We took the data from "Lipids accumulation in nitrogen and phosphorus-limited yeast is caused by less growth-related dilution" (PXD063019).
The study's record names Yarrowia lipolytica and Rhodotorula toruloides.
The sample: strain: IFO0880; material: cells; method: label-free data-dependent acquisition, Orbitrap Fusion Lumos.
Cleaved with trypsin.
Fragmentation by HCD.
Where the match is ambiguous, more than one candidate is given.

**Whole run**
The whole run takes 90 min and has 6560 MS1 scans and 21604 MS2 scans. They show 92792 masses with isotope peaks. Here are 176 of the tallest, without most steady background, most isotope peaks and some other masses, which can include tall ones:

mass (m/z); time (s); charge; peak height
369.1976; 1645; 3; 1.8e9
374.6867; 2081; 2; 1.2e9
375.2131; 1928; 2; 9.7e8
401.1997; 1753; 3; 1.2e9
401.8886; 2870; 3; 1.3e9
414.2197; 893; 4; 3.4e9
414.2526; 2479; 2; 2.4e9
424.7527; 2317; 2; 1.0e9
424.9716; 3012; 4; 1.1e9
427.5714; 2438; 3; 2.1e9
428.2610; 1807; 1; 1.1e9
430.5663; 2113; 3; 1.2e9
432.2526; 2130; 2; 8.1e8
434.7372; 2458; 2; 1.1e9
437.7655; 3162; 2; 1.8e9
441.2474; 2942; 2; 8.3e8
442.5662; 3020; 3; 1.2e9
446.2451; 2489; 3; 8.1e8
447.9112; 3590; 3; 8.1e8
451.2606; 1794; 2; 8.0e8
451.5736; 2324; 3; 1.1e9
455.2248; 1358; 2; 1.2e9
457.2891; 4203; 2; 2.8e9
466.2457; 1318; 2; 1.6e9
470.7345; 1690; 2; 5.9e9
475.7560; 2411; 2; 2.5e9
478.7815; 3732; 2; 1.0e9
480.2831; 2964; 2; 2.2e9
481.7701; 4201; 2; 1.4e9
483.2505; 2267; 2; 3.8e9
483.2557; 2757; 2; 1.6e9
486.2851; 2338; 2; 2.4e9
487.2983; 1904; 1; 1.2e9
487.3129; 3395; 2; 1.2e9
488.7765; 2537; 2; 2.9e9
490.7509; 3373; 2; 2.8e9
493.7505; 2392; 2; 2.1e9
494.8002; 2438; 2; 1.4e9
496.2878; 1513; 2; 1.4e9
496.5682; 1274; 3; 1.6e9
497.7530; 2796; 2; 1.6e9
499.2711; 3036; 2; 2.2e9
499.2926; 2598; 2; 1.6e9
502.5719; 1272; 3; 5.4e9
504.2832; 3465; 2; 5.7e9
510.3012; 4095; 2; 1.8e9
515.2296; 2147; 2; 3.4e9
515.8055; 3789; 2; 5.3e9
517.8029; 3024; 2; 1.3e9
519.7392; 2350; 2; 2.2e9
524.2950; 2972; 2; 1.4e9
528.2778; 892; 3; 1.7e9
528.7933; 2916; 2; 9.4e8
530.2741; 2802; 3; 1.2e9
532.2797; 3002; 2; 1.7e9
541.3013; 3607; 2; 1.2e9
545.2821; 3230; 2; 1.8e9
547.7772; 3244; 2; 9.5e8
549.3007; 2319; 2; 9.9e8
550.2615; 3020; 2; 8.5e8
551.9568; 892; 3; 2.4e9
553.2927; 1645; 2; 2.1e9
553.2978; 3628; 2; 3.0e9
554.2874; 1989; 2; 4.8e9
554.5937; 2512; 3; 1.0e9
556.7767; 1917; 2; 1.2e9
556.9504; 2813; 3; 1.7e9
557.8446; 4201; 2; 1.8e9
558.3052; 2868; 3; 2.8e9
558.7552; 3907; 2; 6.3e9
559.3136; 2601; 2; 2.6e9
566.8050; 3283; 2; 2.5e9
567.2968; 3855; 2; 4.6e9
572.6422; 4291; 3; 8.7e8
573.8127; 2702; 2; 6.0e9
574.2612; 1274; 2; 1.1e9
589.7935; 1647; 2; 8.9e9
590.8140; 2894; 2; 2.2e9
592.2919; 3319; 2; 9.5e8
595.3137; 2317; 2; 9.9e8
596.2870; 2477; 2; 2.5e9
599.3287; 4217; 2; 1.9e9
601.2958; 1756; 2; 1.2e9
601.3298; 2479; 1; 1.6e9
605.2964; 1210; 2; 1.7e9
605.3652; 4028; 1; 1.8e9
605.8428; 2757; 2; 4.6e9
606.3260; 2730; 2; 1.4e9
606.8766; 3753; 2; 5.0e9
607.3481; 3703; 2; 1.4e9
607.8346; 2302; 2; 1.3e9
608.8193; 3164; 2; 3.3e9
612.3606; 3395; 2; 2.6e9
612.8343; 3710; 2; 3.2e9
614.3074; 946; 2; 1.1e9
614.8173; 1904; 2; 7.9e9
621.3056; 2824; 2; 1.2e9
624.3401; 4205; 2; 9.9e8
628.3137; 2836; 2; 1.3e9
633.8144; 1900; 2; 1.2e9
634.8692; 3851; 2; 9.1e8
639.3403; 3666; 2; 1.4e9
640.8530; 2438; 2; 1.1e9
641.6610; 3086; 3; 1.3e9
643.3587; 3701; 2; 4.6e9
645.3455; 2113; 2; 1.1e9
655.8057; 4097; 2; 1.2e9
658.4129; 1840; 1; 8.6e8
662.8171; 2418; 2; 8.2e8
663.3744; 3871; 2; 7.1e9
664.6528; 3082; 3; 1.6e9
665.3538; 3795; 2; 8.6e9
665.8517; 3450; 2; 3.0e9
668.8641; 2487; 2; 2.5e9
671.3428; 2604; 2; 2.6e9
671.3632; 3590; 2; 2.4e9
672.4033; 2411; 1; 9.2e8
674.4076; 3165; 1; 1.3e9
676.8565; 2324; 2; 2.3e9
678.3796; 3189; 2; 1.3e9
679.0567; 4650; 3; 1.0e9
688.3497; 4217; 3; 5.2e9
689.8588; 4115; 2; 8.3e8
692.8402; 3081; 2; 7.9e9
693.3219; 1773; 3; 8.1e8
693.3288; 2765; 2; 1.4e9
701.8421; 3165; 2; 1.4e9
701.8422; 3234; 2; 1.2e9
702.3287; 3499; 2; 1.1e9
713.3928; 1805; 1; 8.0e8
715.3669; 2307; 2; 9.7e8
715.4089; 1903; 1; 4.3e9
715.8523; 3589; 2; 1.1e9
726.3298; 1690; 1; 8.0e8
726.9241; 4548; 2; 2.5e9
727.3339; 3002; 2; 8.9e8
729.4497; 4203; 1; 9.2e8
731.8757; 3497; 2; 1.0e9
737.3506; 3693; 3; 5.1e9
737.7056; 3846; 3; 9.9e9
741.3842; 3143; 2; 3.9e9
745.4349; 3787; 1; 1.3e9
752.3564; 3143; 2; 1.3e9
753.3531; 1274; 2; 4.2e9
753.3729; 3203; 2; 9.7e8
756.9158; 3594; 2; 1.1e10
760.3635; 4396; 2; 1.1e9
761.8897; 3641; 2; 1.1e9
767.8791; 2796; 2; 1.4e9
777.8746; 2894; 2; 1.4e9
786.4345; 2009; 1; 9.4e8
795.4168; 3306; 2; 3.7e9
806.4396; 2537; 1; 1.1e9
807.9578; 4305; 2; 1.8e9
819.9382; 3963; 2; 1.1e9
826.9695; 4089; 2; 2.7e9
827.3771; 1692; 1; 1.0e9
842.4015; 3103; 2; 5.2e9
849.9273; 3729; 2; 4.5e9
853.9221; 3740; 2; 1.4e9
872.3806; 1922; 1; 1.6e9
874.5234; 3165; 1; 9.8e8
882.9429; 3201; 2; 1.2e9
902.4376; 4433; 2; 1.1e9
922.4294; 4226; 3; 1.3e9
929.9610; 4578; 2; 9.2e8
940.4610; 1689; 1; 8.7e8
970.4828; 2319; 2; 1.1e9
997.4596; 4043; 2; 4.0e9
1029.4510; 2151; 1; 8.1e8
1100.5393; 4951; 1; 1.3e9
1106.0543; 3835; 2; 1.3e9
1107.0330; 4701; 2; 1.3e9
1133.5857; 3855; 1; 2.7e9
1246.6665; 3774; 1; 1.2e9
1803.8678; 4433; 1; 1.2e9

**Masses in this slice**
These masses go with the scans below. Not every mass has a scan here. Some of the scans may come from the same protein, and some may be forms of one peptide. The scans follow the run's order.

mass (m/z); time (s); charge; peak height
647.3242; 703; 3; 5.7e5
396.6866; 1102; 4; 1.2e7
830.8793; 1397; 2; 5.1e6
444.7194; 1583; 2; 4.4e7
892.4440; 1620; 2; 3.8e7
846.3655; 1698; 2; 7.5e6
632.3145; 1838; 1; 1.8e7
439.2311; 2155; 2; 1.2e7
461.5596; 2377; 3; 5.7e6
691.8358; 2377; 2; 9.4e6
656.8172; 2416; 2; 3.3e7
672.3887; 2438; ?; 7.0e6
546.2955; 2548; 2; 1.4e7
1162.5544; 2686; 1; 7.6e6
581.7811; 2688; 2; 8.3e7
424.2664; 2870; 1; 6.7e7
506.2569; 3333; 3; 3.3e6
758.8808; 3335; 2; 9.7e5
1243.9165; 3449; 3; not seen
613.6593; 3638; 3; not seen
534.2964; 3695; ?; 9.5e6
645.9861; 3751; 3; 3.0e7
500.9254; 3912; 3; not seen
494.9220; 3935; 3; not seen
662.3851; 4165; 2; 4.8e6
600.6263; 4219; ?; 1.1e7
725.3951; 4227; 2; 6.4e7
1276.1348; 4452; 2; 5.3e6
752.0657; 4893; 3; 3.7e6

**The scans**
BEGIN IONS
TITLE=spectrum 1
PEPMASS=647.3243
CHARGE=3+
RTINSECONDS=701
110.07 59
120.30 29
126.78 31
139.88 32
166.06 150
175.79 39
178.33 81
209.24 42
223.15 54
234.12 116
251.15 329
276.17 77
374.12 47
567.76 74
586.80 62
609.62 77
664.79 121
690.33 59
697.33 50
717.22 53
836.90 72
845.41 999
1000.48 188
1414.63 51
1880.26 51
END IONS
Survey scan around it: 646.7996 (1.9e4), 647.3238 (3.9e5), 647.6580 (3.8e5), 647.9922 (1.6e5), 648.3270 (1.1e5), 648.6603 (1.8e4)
Fragment ions: no ion series assigned
Proposed peptides: none found

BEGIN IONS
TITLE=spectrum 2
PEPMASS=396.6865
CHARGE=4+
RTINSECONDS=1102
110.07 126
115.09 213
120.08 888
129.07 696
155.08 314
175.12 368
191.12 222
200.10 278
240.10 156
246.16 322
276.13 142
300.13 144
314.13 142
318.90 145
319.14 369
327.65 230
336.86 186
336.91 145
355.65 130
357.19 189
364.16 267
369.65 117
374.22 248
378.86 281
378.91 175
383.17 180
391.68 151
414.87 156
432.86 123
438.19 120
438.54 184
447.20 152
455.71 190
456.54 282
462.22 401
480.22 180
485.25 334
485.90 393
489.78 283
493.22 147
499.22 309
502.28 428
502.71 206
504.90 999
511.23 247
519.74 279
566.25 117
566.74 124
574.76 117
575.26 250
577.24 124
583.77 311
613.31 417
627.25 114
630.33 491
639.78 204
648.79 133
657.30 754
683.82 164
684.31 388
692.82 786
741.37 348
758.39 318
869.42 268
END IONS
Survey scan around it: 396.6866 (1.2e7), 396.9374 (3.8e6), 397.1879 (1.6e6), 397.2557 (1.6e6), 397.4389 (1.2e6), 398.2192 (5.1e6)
Fragment ions: no ion series assigned
Proposed peptides: unidentified

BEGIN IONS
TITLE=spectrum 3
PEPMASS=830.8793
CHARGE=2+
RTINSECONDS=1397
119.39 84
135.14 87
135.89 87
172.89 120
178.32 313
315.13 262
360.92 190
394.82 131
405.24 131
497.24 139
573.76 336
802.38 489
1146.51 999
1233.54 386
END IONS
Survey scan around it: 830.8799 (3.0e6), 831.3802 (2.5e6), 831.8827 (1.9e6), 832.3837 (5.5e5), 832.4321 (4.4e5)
Fragment ions:
1146.51,y13
573.76,y13++
1233.54,y14 +S
315.13,b3 +ENA
497.24,b5-H2O
Proposed peptides:
1. ENALSPNGTSGGDAGSAR (confidence 0.60)

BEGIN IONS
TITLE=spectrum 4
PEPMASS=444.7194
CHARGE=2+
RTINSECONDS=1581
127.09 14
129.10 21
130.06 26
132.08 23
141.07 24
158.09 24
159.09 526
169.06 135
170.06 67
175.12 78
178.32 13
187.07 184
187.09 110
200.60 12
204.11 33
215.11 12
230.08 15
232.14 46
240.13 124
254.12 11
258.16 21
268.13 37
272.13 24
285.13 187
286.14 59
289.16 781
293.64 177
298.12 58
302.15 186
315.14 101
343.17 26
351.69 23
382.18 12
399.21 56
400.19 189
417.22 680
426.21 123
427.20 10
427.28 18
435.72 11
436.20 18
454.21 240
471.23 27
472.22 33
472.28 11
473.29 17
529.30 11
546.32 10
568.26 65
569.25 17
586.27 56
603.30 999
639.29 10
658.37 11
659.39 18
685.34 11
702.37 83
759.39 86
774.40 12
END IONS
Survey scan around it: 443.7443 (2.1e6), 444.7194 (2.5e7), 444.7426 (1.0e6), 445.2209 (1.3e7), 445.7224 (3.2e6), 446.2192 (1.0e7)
Fragment ions:
175.12,y1 +R
232.14,y2 +G
289.16,y3 +G
417.22,y4 +Q
603.30,y5 +W
302.15,y5++
702.37,y6 +V
351.69,y6++
759.39,y7 +G
187.07,b2 +EG
286.14,b3 +V
472.22,b4 +W
158.09,y1-NH3
215.11,y2-NH3
272.13,y3-NH3
399.21,y4-H2O
400.19,y4-NH3
200.60,y4-NH3++
586.27,y5-NH3
293.64,y5-NH3++
685.34,y6-NH3
343.17,y6-NH3++
169.06,b2-H2O
268.13,b3-H2O
454.21,b4-H2O
639.29,b6-H2O
435.72,p-H2O++
315.14,WQ internal
471.23,GVWQ internal
159.09,imm(W)
Proposed peptides:
1. EGVWQGGR (confidence 0.99)

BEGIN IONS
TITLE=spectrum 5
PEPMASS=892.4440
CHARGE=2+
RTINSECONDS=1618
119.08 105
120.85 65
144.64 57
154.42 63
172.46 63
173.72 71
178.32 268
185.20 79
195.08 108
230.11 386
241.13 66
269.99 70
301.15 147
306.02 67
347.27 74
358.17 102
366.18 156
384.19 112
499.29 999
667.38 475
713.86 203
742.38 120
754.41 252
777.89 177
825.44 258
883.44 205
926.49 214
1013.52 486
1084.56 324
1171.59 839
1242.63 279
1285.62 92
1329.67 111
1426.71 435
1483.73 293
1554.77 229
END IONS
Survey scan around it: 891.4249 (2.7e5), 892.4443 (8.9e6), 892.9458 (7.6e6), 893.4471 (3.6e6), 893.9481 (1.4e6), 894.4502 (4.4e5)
Fragment ions:
499.29,y5
667.38,y7 +PA
754.41,y8 +S
825.44,y9 +A
926.49,y10 +T
1013.52,y11 +S
1084.56,y12 +A
1171.59,y13 +S
1242.63,y14 +A
1329.67,y15 +S
1426.71,y16 +P
713.86,y16++
1483.73,y17 +G
742.38,y17++
1554.77,y18 +A
777.89,y18++
230.11,b2 +TQ
301.15,b3 +A
358.17,b4 +G
1285.62,b15
883.44,p-H2O++
Proposed peptides:
1. TQAGPSASASTASPAPPSAK (confidence 0.99)

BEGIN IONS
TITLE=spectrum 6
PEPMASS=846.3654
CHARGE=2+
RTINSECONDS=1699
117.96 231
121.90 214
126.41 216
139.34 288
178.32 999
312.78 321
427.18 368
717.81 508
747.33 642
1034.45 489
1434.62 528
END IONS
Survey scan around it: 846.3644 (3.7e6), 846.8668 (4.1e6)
Fragment ions:
747.33,y8
1034.45,y10 +TW
1434.62,y14
717.81,y14++
Proposed peptides:
1. QEPSSETWGADGSQGR (confidence 0.60)

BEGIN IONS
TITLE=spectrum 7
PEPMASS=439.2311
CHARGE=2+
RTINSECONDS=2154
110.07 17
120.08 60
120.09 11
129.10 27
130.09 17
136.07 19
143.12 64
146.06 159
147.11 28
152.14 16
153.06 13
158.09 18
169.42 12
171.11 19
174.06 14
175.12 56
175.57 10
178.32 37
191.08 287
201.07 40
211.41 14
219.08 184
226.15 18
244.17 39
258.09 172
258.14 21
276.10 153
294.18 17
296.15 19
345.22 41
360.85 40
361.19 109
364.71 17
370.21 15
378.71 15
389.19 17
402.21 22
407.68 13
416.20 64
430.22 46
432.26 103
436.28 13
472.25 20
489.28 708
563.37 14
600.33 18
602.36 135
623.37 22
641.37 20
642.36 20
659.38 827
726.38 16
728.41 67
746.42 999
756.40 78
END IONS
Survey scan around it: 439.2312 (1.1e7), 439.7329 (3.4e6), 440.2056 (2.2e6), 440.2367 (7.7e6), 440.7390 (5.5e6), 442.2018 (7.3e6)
Fragment ions:
175.12,y1 +R
345.22,y3 +GL
432.26,y4 +S
489.28,y5 +G
602.36,y6 +L
659.38,y7 +G
746.42,y8 +S
219.08,b2 +MS
276.10,b3 +G
389.19,b4 +L
158.09,y1-NH3
472.25,y5-NH3
641.37,y7-H2O
642.36,y7-NH3
728.41,y8-H2O
364.71,y8-H2O++
201.07,b2-H2O
258.09,b3-H2O
191.08,a2
361.19,a4
430.22,p-H2O++
143.12,GL-CO internal
171.11,GL internal
258.14,SGL internal
Proposed peptides:
1. MSGLGSGLR (confidence 0.99)

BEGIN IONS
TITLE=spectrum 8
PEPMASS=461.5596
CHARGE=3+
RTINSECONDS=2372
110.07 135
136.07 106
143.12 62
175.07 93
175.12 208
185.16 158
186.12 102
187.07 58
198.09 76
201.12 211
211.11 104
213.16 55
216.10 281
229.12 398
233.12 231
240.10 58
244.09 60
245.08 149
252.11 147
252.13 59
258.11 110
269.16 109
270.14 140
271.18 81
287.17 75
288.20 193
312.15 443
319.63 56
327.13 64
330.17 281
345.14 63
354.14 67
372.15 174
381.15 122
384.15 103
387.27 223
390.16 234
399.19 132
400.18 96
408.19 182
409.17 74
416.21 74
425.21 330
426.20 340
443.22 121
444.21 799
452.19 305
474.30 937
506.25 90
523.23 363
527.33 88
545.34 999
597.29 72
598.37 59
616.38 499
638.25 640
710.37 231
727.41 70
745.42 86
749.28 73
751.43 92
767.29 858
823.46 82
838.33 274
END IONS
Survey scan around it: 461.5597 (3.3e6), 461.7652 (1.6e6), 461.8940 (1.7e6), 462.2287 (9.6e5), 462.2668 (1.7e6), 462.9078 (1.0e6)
Fragment ions:
175.12,y1 +R
288.20,y2 +L
387.27,y3 +V
474.30,y4 +S
545.34,y5 +A
616.38,y6 +A
745.42,y7 +E
252.11,b2 +HN
381.15,b3 +E
452.19,b4 +A
523.23,b5 +A
638.25,b6 +D
319.63,b6++
767.29,b7 +E
384.15,b7++
838.33,b8 +A
271.18,y2-NH3
527.33,y5-H2O
598.37,y6-H2O
727.41,y7-H2O
749.28,b7-H2O
185.16,VL-CO internal
187.07,AD internal
213.16,VL internal
216.10,NE-CO internal
244.09,NE internal
245.08,DE internal
258.11,AAD internal
110.07,imm(H)
Proposed peptides:
1. HNEAADEAASVLR (confidence 0.99)

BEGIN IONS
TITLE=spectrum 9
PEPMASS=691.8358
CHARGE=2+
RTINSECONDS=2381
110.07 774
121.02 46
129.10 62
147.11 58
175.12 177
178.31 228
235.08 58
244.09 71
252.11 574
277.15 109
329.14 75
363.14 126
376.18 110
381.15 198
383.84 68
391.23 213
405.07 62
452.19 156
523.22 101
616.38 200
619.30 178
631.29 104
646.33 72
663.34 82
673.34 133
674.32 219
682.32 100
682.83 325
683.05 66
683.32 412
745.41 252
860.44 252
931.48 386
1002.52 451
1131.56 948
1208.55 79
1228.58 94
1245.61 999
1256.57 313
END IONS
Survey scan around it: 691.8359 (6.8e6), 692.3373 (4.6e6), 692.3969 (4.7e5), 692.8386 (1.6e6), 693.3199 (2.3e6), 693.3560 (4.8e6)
Same neutral mass as scan 8, at another charge and at about the same time. The peaks in common include that scan's b2, b3, b4, b5, y1, y6 and y7.
Fragment ions:
175.12,y1 +R
616.38,y6
745.41,y7 +E
860.44,y8 +D
931.48,y9 +A
1002.52,y10 +A
1131.56,y11 +E
1245.61,y12 +N
252.11,b2 +HN
381.15,b3 +E
452.19,b4 +A
523.22,b5 +A
1208.55,b12
1228.58,y12-NH3
235.08,b2-NH3
363.14,b3-H2O
682.83,p-H2O++
683.32,p-NH3++
244.09,NE internal
110.07,imm(H)
Proposed peptides:
1. HNEAADEAASVLR (confidence 0.99)

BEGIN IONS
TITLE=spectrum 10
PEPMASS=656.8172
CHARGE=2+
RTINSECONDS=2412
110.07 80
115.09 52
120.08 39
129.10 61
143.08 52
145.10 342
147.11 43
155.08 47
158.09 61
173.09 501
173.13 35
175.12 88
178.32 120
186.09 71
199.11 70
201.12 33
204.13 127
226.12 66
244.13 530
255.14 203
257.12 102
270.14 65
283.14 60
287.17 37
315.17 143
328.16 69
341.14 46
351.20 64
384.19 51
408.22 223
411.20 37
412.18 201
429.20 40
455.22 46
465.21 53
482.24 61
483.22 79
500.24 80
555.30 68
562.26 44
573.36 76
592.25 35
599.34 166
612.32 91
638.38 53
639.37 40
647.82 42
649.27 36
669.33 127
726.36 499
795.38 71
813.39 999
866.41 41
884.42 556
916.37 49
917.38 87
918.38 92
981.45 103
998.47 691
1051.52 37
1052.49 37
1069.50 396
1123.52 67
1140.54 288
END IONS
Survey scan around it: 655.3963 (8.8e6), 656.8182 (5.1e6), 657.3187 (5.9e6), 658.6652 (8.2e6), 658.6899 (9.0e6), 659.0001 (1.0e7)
Fragment ions:
147.11,y1 +K
204.13,y2 +G
351.20,y3 +F
408.22,y4 +G
555.30,y5 +F
612.32,y6 +G
669.33,y7 +G
726.36,y8 +G
813.39,y9 +S
884.42,y10 +A
998.47,y11 +N
1069.50,y12 +A
1140.54,y13 +A
173.09,b2 +TA
244.13,b3 +A
315.17,b4 +A
429.20,b5 +N
500.24,b6 +A
129.10,y1-H2O
795.38,y9-H2O
866.41,y10-H2O
981.45,y11-NH3
1052.49,y12-NH3
1123.52,y13-NH3
562.26,y13-NH3++
155.08,b2-H2O
226.12,b3-H2O
411.20,b5-H2O
412.18,b5-NH3
482.24,b6-H2O
483.22,b6-NH3
145.10,a2
287.17,a4
647.82,p-H2O++
115.09,AA-CO internal
143.08,AA internal
158.09,AN-CO internal
186.09,AN internal
257.12,AAN internal
328.16,AAAN internal
120.08,imm(F)
Proposed peptides:
1. TAAANASGGGFGFGK (confidence 0.99)

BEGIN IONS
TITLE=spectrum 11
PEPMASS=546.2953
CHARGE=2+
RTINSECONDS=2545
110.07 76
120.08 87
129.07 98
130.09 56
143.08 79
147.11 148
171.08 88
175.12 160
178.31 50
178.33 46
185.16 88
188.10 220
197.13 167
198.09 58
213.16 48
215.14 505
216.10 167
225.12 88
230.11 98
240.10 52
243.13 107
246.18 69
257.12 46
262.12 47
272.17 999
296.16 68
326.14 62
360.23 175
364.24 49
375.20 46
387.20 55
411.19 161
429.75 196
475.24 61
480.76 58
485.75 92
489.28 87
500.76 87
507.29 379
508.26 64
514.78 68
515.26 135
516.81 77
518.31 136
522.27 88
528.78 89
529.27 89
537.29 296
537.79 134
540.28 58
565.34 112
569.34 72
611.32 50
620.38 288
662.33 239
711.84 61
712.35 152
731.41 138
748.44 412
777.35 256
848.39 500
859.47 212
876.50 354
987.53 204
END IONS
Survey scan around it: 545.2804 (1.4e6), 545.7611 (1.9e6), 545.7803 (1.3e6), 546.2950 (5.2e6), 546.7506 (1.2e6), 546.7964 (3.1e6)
Fragment ions:
147.11,y1 +K
246.18,y2 +V
360.23,y3 +N
507.29,y4 +F
620.38,y5 +I
748.44,y6 +Q
876.50,y7 +Q
489.28,y8++ +T
216.10,b2 +NT
130.09,y1-NH3
731.41,y6-NH3
859.47,y7-NH3
480.76,y8-NH3++
198.09,b2-H2O
326.14,b3-H2O
188.10,a2
537.29,p-H2O++
537.79,p-NH3++
375.20,IFN internal
120.08,imm(F)
Proposed peptides:
1. NTQQIFNVK (confidence 0.99)

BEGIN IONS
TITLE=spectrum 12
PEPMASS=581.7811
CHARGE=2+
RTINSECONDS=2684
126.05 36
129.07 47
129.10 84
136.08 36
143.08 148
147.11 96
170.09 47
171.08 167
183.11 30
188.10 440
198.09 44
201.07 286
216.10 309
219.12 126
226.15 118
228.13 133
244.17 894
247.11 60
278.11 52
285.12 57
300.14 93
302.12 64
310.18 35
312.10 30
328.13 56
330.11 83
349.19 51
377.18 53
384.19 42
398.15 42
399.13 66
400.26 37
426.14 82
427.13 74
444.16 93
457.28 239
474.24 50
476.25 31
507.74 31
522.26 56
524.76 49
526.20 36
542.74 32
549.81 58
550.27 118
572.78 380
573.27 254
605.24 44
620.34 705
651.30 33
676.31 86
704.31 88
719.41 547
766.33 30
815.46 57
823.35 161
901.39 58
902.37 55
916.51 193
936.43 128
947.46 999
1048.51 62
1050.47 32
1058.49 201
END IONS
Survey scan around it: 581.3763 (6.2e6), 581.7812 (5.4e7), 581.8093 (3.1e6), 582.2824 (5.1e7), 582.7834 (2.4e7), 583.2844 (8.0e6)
Fragment ions:
147.11,y1 +K
244.17,y2 +P
400.26,y4 +GV
457.28,y5 +G
620.34,y6 +Y
719.41,y7 +V
947.46,y8 +C[Nethylmaleimide]
474.24,y8++
1048.51,y9 +T
524.76,y9++
216.10,b2 +NT
444.16,b3 +C[Nethylmaleimide]
129.10,y1-H2O
226.15,y2-H2O
198.09,b2-H2O
426.14,b3-H2O
427.13,b3-NH3
526.20,b4-NH3
901.39,b8-H2O
902.37,b8-NH3
188.10,a2
572.78,p-H2O++
573.27,p-NH3++
278.11,YGG internal
300.14,C[Nethylmaleimide]V-CO internal
302.12,TC[Nethylmaleimide]-CO internal
312.10,TC[Nethylmaleimide]-H2O internal
328.13,C[Nethylmaleimide]V internal
330.11,TC[Nethylmaleimide] internal
377.18,VYGG internal
136.08,imm(Y)
Proposed peptides:
1. NTC[Nethylmaleimide]VYGGVPK (confidence 0.99)
Probably mixed in: LNLGDEPDYK (2+, m/z 582.28): b2 228.13, y2 310.18, y4 522.26, y5 651.30, y6 766.33, y7 823.35, y8 936.43

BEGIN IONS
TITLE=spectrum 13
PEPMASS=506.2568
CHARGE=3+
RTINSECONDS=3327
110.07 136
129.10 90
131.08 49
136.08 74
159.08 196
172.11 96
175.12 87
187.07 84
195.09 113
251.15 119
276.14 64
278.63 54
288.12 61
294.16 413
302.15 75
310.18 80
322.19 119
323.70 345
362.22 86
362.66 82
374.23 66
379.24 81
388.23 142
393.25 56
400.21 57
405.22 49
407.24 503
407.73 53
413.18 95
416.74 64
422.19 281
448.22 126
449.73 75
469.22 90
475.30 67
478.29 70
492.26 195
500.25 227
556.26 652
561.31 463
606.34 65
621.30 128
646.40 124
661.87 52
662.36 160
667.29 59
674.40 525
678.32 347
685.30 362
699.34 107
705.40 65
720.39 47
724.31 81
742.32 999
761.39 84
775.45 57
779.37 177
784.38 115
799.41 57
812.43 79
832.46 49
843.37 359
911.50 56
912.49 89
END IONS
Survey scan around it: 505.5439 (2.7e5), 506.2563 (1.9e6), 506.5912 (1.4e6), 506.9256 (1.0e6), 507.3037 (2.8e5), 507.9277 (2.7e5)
Fragment ions:
175.12,y1 +R
322.19,y2 +F
469.22,y3 +M[Oxidation]
556.26,y4 +S
278.63,y4++
685.30,y5 +E
742.32,y6 +G
843.37,y7 +T
422.19,y7++
294.16,b3 +GVH
407.24,b4 +I
561.31,b6 +PG
674.40,b7 +I
775.45,b8 +T
388.23,b8++
832.46,b9 +G
416.74,b9++
405.22,y3-CH4SO
492.26,y4-CH4SO
621.30,y5-CH4SO
667.29,y5-H2O
678.32,y6-CH4SO
724.31,y6-H2O
362.66,y6-H2O++
779.37,y7-CH4SO
413.18,y7-H2O++
276.14,b3-H2O
407.73,b9-H2O++
129.10,a2
646.40,a7
500.25,p-H2O+++
131.08,TG-CO internal
159.08,TG internal
187.07,GE internal
251.15,HI internal
288.12,TGE internal
110.07,imm(H)
Proposed peptides:
1. GVHIPGITGESM[Oxidation]FR (confidence 0.99)

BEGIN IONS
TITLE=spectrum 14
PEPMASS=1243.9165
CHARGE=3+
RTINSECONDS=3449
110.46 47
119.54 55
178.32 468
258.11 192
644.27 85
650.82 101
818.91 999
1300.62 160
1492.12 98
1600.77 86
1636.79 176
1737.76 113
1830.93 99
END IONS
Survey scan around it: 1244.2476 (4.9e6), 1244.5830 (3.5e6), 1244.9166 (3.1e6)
Fragment ions:
1300.62,y12
650.82,y12++
1636.79,y16
818.91,y16++
258.11,b3 +DAA
Proposed peptides:
1. DAAVSSPTANGTSSHSSGPAPVDPPAAPSLGSFSPSHER (confidence 0.60)

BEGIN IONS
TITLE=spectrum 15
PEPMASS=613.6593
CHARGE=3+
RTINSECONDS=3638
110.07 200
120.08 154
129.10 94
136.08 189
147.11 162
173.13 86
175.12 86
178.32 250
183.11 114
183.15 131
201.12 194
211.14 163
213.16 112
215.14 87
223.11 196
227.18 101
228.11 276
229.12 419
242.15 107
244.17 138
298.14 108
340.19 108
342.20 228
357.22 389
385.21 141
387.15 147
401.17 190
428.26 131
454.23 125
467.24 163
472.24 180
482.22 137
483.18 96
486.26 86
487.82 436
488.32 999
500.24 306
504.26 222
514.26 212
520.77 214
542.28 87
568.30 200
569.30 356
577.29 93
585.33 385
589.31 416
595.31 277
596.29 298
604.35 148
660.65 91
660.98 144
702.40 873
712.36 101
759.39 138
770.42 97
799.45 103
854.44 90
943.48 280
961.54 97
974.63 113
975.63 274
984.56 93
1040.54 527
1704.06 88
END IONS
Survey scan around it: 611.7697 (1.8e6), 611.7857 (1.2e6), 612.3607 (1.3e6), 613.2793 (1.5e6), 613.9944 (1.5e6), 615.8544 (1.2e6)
Fragment ions:
147.11,y1 +K
759.39,y7
943.48,y9 +PS
472.24,y9++
1040.54,y10 +P
520.77,y10++
569.30,y11++ +P
589.31,b5
702.40,b6 +L
799.45,b7 +P
129.10,y1-H2O
120.08,b2-NH3++
401.17,SPSE internal
Proposed peptides:
1. RVAFDLPPPSPSEDALK (confidence 0.90)

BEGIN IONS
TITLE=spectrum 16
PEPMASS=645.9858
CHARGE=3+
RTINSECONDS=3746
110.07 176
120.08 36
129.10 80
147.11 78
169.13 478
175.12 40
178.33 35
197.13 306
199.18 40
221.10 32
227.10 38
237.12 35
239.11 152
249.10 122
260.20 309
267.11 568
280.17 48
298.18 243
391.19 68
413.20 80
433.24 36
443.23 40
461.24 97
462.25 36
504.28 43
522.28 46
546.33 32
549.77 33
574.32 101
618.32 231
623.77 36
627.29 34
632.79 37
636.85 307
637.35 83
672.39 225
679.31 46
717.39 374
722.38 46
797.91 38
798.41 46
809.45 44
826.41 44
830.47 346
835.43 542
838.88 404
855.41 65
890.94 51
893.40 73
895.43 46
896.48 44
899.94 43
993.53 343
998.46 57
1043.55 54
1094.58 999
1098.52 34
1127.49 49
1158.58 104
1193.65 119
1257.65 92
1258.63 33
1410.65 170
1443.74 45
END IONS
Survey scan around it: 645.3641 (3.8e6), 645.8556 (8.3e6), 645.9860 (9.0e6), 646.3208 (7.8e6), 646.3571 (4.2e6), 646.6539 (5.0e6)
Fragment ions:
147.11,y1 +K
260.20,y2 +L
462.25,y4 +SD
672.39,y6 +PL
809.45,y7 +H
896.48,y8 +S
1043.55,y9 +F
522.28,y9++
1158.58,y10 +D
1257.65,y11 +V
1443.74,y13 +SV
722.38,y13++
835.43,y15++ +PE
899.94,y16++ +E
267.11,b2 +HE
679.31,b6
893.40,b8 +VD
1127.49,b10 +FS
632.79,b11++ +H
838.88,b15++
895.43,b16++ +L
129.10,y1-H2O
826.41,y15-H2O++
890.94,y16-H2O++
249.10,b2-H2O
623.77,b11-H2O++
239.11,a2
227.10,EP internal
280.17,PLS-H2O internal
298.18,PLS internal
413.20,PESV internal
461.24,VVDF internal
627.29,PESVVD internal
110.07,imm(H)
120.08,imm(F)
Proposed peptides:
1. HEPESVVDFSHPLSDLK (confidence 0.99)

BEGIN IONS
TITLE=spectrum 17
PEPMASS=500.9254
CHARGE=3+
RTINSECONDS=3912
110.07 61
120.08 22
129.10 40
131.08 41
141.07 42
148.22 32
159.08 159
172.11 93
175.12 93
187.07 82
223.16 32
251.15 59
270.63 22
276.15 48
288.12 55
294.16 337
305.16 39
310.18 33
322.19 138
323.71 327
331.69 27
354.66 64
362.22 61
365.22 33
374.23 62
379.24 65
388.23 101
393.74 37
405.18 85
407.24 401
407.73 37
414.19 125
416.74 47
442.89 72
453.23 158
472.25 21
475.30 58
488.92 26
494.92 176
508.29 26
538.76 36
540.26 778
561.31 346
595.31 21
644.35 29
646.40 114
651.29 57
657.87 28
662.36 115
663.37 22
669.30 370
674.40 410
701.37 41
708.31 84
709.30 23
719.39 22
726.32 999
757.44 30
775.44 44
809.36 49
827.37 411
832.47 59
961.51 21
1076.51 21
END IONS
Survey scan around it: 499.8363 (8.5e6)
Against scan 13, this peptide measures about 15.99 Da lighter. Recurring here: that scan's b6, b7, b8, b8++, b9, b9++, y1 and y2. Moved by the same mass, divided by the ion's charge: that scan's y3 to 453.23, y4 to 540.26, y4++ to 270.63, y5 to 669.30, y6 to 726.32.
Fragment ions:
175.12,y1 +R
322.19,y2 +F
453.23,y3 +M
540.26,y4 +S
270.63,y4++
669.30,y5 +E
726.32,y6 +G
827.37,y7 +T
414.19,y7++
294.16,b3 +GVH
407.24,b4 +I
561.31,b6 +PG
674.40,b7 +I
775.44,b8 +T
388.23,b8++
832.47,b9 +G
416.74,b9++
961.51,b10 +E
305.16,y2-NH3
651.29,y5-H2O
708.31,y6-H2O
709.30,y6-NH3
354.66,y6-H2O++
809.36,y7-H2O
405.18,y7-H2O++
1076.51,y10-H2O
538.76,y10-H2O++
595.31,y11-H2O++
276.15,b3-H2O
757.44,b8-H2O
407.73,b9-H2O++
472.25,b10-H2O++
129.10,a2
646.40,a7
494.92,p-H2O+++
131.08,TG-CO internal
141.07,TG-H2O internal
159.08,TG internal
187.07,GE internal
223.16,HI-CO internal
251.15,HI internal
288.12,TGE internal
110.07,imm(H)
120.08,imm(F)
Proposed peptides:
1. GVHIPGITGESMFR (confidence 0.99)

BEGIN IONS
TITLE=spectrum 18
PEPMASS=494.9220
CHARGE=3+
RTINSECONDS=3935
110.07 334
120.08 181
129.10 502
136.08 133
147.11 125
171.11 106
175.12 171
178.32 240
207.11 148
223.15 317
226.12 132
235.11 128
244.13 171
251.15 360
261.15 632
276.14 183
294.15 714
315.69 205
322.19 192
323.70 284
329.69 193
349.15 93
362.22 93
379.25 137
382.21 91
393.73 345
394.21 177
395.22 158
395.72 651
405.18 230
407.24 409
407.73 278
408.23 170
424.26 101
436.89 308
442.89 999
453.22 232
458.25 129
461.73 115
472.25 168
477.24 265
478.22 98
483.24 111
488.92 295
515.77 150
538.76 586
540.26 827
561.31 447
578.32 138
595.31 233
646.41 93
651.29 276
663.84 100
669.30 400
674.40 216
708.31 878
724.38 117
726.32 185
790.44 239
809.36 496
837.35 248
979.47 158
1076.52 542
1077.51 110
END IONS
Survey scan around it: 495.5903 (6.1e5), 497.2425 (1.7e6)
Against scan 17, the neutral mass is about 18.01 Da lighter. Shared peaks include scan 17's b6, b7, y1, y2, y3, y4, y5 and y6. Shifted by that mass, divided by the ion's charge: that scan's b9++ to 407.73, y7 to 809.36, y7++ to 405.18.
Fragment ions:
175.12,y1 +R
322.19,y2 +F
453.22,y3 +M
540.26,y4 +S
669.30,y5 +E
726.32,y6 +G
809.36,y7 +T[Dehydrated]
405.18,y7++
461.73,y8++ +I
979.47,y9 +G
1076.52,y10 +P
538.76,y10++
595.31,y11++ +I
663.84,y12++ +H
442.89,y12+++
294.15,b3 +GVH
407.24,b4 +I
561.31,b6 +PG
674.40,b7 +I
407.73,b9++ +T[Dehydrated]G
472.25,b10++ +E
515.77,b11++ +S
651.29,y5-H2O
708.31,y6-H2O
276.14,b3-H2O
129.10,a2
379.25,a4
646.41,a7
488.92,p-H2O+++
171.11,GI internal
223.15,HI-CO internal
251.15,HI internal
408.23,PGIT[Dehydrated]G internal
110.07,imm(H)
120.08,imm(F)
Proposed peptides:
1. GVHIPGIT[Dehydrated]GESMFR (confidence 0.75)
2. GVHIPGITGE[Dehydrated]SMFR (confidence 0.10)

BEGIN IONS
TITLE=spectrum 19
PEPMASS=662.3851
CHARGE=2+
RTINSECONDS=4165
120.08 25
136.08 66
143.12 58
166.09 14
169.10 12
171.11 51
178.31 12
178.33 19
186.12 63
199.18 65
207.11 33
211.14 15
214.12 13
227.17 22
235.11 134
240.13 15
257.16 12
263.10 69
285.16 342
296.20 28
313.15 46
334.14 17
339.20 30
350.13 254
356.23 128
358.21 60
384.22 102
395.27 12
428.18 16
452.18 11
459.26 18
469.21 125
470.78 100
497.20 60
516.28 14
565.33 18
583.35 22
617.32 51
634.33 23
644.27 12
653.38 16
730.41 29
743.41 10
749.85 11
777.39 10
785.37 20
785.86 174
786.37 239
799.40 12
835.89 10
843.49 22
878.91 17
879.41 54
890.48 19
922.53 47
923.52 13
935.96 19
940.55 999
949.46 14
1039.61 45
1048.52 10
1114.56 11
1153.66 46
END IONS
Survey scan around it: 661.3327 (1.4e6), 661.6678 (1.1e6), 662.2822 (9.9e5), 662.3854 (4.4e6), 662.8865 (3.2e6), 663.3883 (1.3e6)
Fragment ions:
358.21,y3 +PNK
459.26,y4 +T
516.28,y5 +G
617.32,y6 +T
730.41,y7 +L
843.49,y8 +L
940.55,y9 +P
470.78,y9++
1039.61,y10 +V
1153.66,y11 +N
171.11,b2 +GL
285.16,b3 +N
384.22,b4 +V
922.53,y9-H2O
923.52,y9-NH3
143.12,a2
257.16,a3
356.23,a4
653.38,p-H2O++
186.12,NV-CO internal
199.18,LL-CO internal
211.14,PL internal
214.12,NV internal
227.17,LL internal
583.35,PLLTGT internal
Proposed peptides:
1. GLNVPLLTGTPNK (confidence 0.99)

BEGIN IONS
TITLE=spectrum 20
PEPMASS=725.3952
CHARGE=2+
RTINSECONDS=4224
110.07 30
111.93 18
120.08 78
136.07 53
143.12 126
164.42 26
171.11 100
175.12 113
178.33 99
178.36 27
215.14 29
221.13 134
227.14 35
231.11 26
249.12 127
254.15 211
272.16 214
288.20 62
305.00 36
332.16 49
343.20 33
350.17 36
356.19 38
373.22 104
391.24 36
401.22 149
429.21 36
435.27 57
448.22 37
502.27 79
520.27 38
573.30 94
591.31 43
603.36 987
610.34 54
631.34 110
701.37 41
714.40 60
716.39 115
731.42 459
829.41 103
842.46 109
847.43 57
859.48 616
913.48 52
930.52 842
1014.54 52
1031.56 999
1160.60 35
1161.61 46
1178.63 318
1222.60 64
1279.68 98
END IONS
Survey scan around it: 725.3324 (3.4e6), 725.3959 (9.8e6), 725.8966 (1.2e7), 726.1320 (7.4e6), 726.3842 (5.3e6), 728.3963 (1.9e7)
Fragment ions:
175.12,y1 +R
288.20,y2 +L
435.27,y3 +F
603.36,y5 +PA
731.42,y6 +Q
859.48,y7 +Q
930.52,y8 +A
1031.56,y9 +T
1178.63,y10 +F
1279.68,y11 +T
171.11,b2 +GL
272.16,b3 +T
520.27,b5 +FT
591.31,b6 +A
847.43,b8 +QQ
714.40,y6-NH3
842.46,y7-NH3
913.48,y8-NH3
1014.54,y9-NH3
1161.61,y10-NH3
631.34,y11-H2O++
254.15,b3-H2O
401.22,b4-H2O
502.27,b5-H2O
573.30,b6-H2O
701.37,b7-H2O
829.41,b8-H2O
143.12,a2
716.39,p-H2O++
215.14,LT internal
221.13,TF-CO internal
231.11,TF-H2O internal
249.12,TF internal
332.16,TFT-H2O internal
350.17,TFT internal
429.21,TAQQ internal
448.22,FTAQ internal
120.08,imm(F)
Proposed peptides:
1. GLTFTAQQPAFLR (confidence 0.99)

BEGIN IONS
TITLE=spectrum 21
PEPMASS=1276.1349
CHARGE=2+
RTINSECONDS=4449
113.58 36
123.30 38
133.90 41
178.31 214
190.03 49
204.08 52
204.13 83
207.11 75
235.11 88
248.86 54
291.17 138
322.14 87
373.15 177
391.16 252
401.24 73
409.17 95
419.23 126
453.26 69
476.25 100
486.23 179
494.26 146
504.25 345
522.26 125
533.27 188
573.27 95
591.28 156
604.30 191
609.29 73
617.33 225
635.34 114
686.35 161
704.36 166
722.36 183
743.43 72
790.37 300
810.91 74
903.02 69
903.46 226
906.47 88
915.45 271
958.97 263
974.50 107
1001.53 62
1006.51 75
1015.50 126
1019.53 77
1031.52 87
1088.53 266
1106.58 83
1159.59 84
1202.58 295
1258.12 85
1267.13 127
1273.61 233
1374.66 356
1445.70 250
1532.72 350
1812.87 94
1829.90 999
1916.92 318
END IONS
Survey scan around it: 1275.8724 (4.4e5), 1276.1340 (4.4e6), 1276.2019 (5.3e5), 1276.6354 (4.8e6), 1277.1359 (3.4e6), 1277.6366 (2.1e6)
Fragment ions:
204.13,y2 +GK
291.17,y3 +S
419.23,y5 +GA
533.27,y6 +N
604.30,y7 +A
790.37,y9 +GE
903.46,y10 +L
974.50,y11 +A
1031.52,y12 +G
1088.53,y13 +G
1202.58,y14 +N
1273.61,y15 +A
1374.66,y16 +T
1445.70,y17 +A
1532.72,y18 +S
1829.90,y21 +PSL
915.45,y21++
1916.92,y22 +S
958.97,y22++
1015.50,y23++ +L
235.11,b2 +SF
322.14,b3 +S
409.17,b4 +S
522.26,b5 +I
635.34,b6 +L
722.36,b7 +S
906.47,b9 +PS
1019.53,b10 +L
1106.58,b11 +S
1812.87,y21-NH3
1006.51,y23-H2O++
391.16,b4-H2O
504.25,b5-H2O
617.33,b6-H2O
704.36,b7-H2O
1001.53,b10-H2O
1159.59,b12-H2O
207.11,a2
494.26,a5
1267.13,p-H2O++
401.24,SSIL internal
Proposed peptides:
1. SFSSILSPSLSATANGGALGEANGASGK (confidence 0.99)

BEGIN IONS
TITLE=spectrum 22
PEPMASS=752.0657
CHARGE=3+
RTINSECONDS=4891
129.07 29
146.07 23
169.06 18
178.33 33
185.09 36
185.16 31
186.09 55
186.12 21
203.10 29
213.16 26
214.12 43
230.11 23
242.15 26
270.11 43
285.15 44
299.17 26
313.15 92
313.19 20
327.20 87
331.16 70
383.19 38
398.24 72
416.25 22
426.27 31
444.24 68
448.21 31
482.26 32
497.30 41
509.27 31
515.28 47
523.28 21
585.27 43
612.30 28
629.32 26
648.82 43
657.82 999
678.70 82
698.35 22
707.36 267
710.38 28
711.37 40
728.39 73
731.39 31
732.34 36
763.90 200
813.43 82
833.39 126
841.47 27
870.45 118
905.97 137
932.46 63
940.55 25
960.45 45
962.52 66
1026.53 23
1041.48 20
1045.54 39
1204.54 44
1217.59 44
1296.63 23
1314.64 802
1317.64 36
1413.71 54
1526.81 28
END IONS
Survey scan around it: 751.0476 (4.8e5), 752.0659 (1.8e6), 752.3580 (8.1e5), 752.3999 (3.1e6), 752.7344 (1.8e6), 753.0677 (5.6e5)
Fragment ions:
448.21,y4
585.27,y5 +H
732.34,y6 +F
833.39,y7 +T
932.46,y8 +V
1045.54,y9 +L
523.28,y9++
1217.59,y11 +GD
1314.64,y12 +P
657.82,y12++
1413.71,y13 +V
707.36,y13++
763.90,y14++ +L
813.43,y15++ +V
870.45,y16++ +N
905.97,y17++ +A
962.52,y18++ +L
203.10,b2 +TT
331.16,b3 +Q
444.24,b4 +L
515.28,b5 +A
629.32,b6 +N
728.39,b7 +V
841.47,b8 +L
940.55,b9 +V
1296.63,y12-H2O
648.82,y12-H2O++
698.35,y13-H2O++
185.09,b2-H2O
313.15,b3-H2O
612.30,b6-NH3
710.38,b7-H2O
711.37,b7-NH3
416.25,a4
185.16,VL-CO internal
186.09,AN internal
186.12,NV-CO internal
213.16,VL internal
214.12,NV internal
230.11,TQ internal
242.15,QL internal
270.11,PGD internal
285.15,ANV internal
299.17,LAN internal
313.19,QLA internal
327.20,NVL internal
383.19,PGDL internal
398.24,LANV internal
426.27,NVLV internal
482.26,PGDLV internal
Proposed peptides:
1. TTQLANVLVPGDLVTFHTGDR (confidence 0.99)

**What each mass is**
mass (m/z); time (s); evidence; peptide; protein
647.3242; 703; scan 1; no label; -
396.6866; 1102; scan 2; no label; -
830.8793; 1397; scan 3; ENALSPNGTSGGDAGSAR (uncertain); BY PROTMAP: gi|472585966|gb|EMS23508.1| GYF domain containing protein [Rhodosporidium toruloides NP11] gi|647395636|emb|CDR37217.1| RHTO0S02e12134g1_1 [Rhodosporidium toruloides] (A0A0K3CDT5), if the peptide is right
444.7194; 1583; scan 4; EGVWQGGR; BY PROTMAP: gi|472585966|gb|EMS23508.1| GYF domain containing protein [Rhodosporidium toruloides NP11] gi|647395636|emb|CDR37217.1| RHTO0S02e12134g1_1 [Rhodosporidium toruloides] (A0A0K3CDT5)
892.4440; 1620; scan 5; TQAGPSASASTASPAPPSAK; BY PROTMAP: gi|342319356|gb|EGU11305.1| polyketide synthase [Rhodotorula glutinis ATCC 204091] (A0A0K3C4A0)
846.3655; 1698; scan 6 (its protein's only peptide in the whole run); QEPSSETWGADGSQGR (uncertain); 5-oxoprolinase (A0A0K3CGA1), if the peptide is right (rests on one peptide)
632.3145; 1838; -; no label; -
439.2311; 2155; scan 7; MSGLGSGLR; a variant or close relative of RNA helicase (A0A0K3CLW6)
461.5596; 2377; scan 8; HNEAADEAASVLR; Uncharacterized protein (A0A0K3C9Z1)
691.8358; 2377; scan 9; HNEAADEAASVLR; Uncharacterized protein (A0A0K3C9Z1)
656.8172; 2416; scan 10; TAAANASGGGFGFGK; Uncharacterized protein (A0A0K3C9Z1)
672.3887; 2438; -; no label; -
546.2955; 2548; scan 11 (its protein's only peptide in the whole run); NTQQIFNVK; Cysteine proteinase 1, mitochondrial (A0A2T0A8B8) (rests on one peptide)
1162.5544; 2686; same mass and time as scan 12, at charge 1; NTC[Nethylmaleimide]VYGGVPK; RNA helicase (A0A0K3CLW6)
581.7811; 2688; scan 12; NTC[Nethylmaleimide]VYGGVPK; RNA helicase (A0A0K3CLW6)
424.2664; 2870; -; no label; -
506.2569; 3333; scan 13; GVHIPGITGESM[Oxidation]FR; BY PROTMAP: gi|342319356|gb|EGU11305.1| polyketide synthase [Rhodotorula glutinis ATCC 204091] (A0A0K3C4A0)
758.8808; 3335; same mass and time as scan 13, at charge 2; GVHIPGITGESM[Oxidation]FR; BY PROTMAP: gi|342319356|gb|EGU11305.1| polyketide synthase [Rhodotorula glutinis ATCC 204091] (A0A0K3C4A0)
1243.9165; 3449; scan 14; DAAVSSPTANGTSSHSSGPAPVDPPAAPSLGSFSPSHER (uncertain); BY PROTMAP: gi|472585966|gb|EMS23508.1| GYF domain containing protein [Rhodosporidium toruloides NP11] gi|647395636|emb|CDR37217.1| RHTO0S02e12134g1_1 [Rhodosporidium toruloides] (A0A0K3CDT5), if the peptide is right
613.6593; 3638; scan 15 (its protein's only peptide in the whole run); RVAFDLPPPSPSEDALK; DUF3835 domain-containing protein (A0A0K3CF43) (rests on one peptide)
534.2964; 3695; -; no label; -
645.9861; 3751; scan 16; HEPESVVDFSHPLSDLK; Calcium-transporting ATPase (A0A0K3C9U8)
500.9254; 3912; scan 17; GVHIPGITGESMFR; BY PROTMAP: gi|342319356|gb|EGU11305.1| polyketide synthase [Rhodotorula glutinis ATCC 204091] (A0A0K3C4A0)
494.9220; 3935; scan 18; GVHIPGIT[Dehydrated]GESMFR (site uncertain); BY PROTMAP: gi|342319356|gb|EGU11305.1| polyketide synthase [Rhodotorula glutinis ATCC 204091] (A0A0K3C4A0)
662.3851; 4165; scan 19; GLNVPLLTGTPNK; Calcium-transporting ATPase (A0A0K3C9U8)
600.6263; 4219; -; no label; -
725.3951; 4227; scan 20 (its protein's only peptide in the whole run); GLTFTAQQPAFLR; DUF4604 domain-containing protein (A0A0K3C3S3) (rests on one peptide)
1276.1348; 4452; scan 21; SFSSILSPSLSATANGGALGEANGASGK; BY PROTMAP: gi|472585966|gb|EMS23508.1| GYF domain containing protein [Rhodosporidium toruloides NP11] gi|647395636|emb|CDR37217.1| RHTO0S02e12134g1_1 [Rhodosporidium toruloides] (A0A0K3CDT5)
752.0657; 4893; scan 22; TTQLANVLVPGDLVTFHTGDR; Calcium-transporting ATPase (A0A0K3C9U8)

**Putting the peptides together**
- Scans 4 and 21: 2 peptides of BY PROTMAP: gi|472585966|gb|EMS23508.1| GYF domain containing protein [Rhodosporidium toruloides NP11] gi|647395636|emb|CDR37217.1| RHTO0S02e12134g1_1 [Rhodosporidium toruloides] (FGENESH: predicted gene_5.163, A0A0K3CDT5). These scans cover residues 90-117 and 290-297 of its 1217 residues. Scans 3 and 14 may belong here too.
- Scans 5, 13, 17 and 18: 2 peptides of BY PROTMAP: gi|342319356|gb|EGU11305.1| polyketide synthase [Rhodotorula glutinis ATCC 204091] (FGENESH: predicted gene_1.270, A0A0K3C4A0). These scans cover residues 314-333 and 421-434 of its 471 residues.
- Scans 7 and 12: 2 peptides of RNA helicase (FGENESH: predicted gene_14.60, A0A0K3CLW6) or of its close relatives.
- Scans 8, 9 and 10: 2 peptides of Uncharacterized protein (FGENESH: predicted gene_2.365, A0A0K3C9Z1). These scans cover residues 115-129 and 379-391 of its 444 residues.
- Scans 16, 19 and 22: 3 peptides of Calcium-transporting ATPase (FGENESH: predicted gene_2.457, A0A0K3C9U8). These scans cover residues 54-70, 253-273 and 930-942 of its 1014 residues.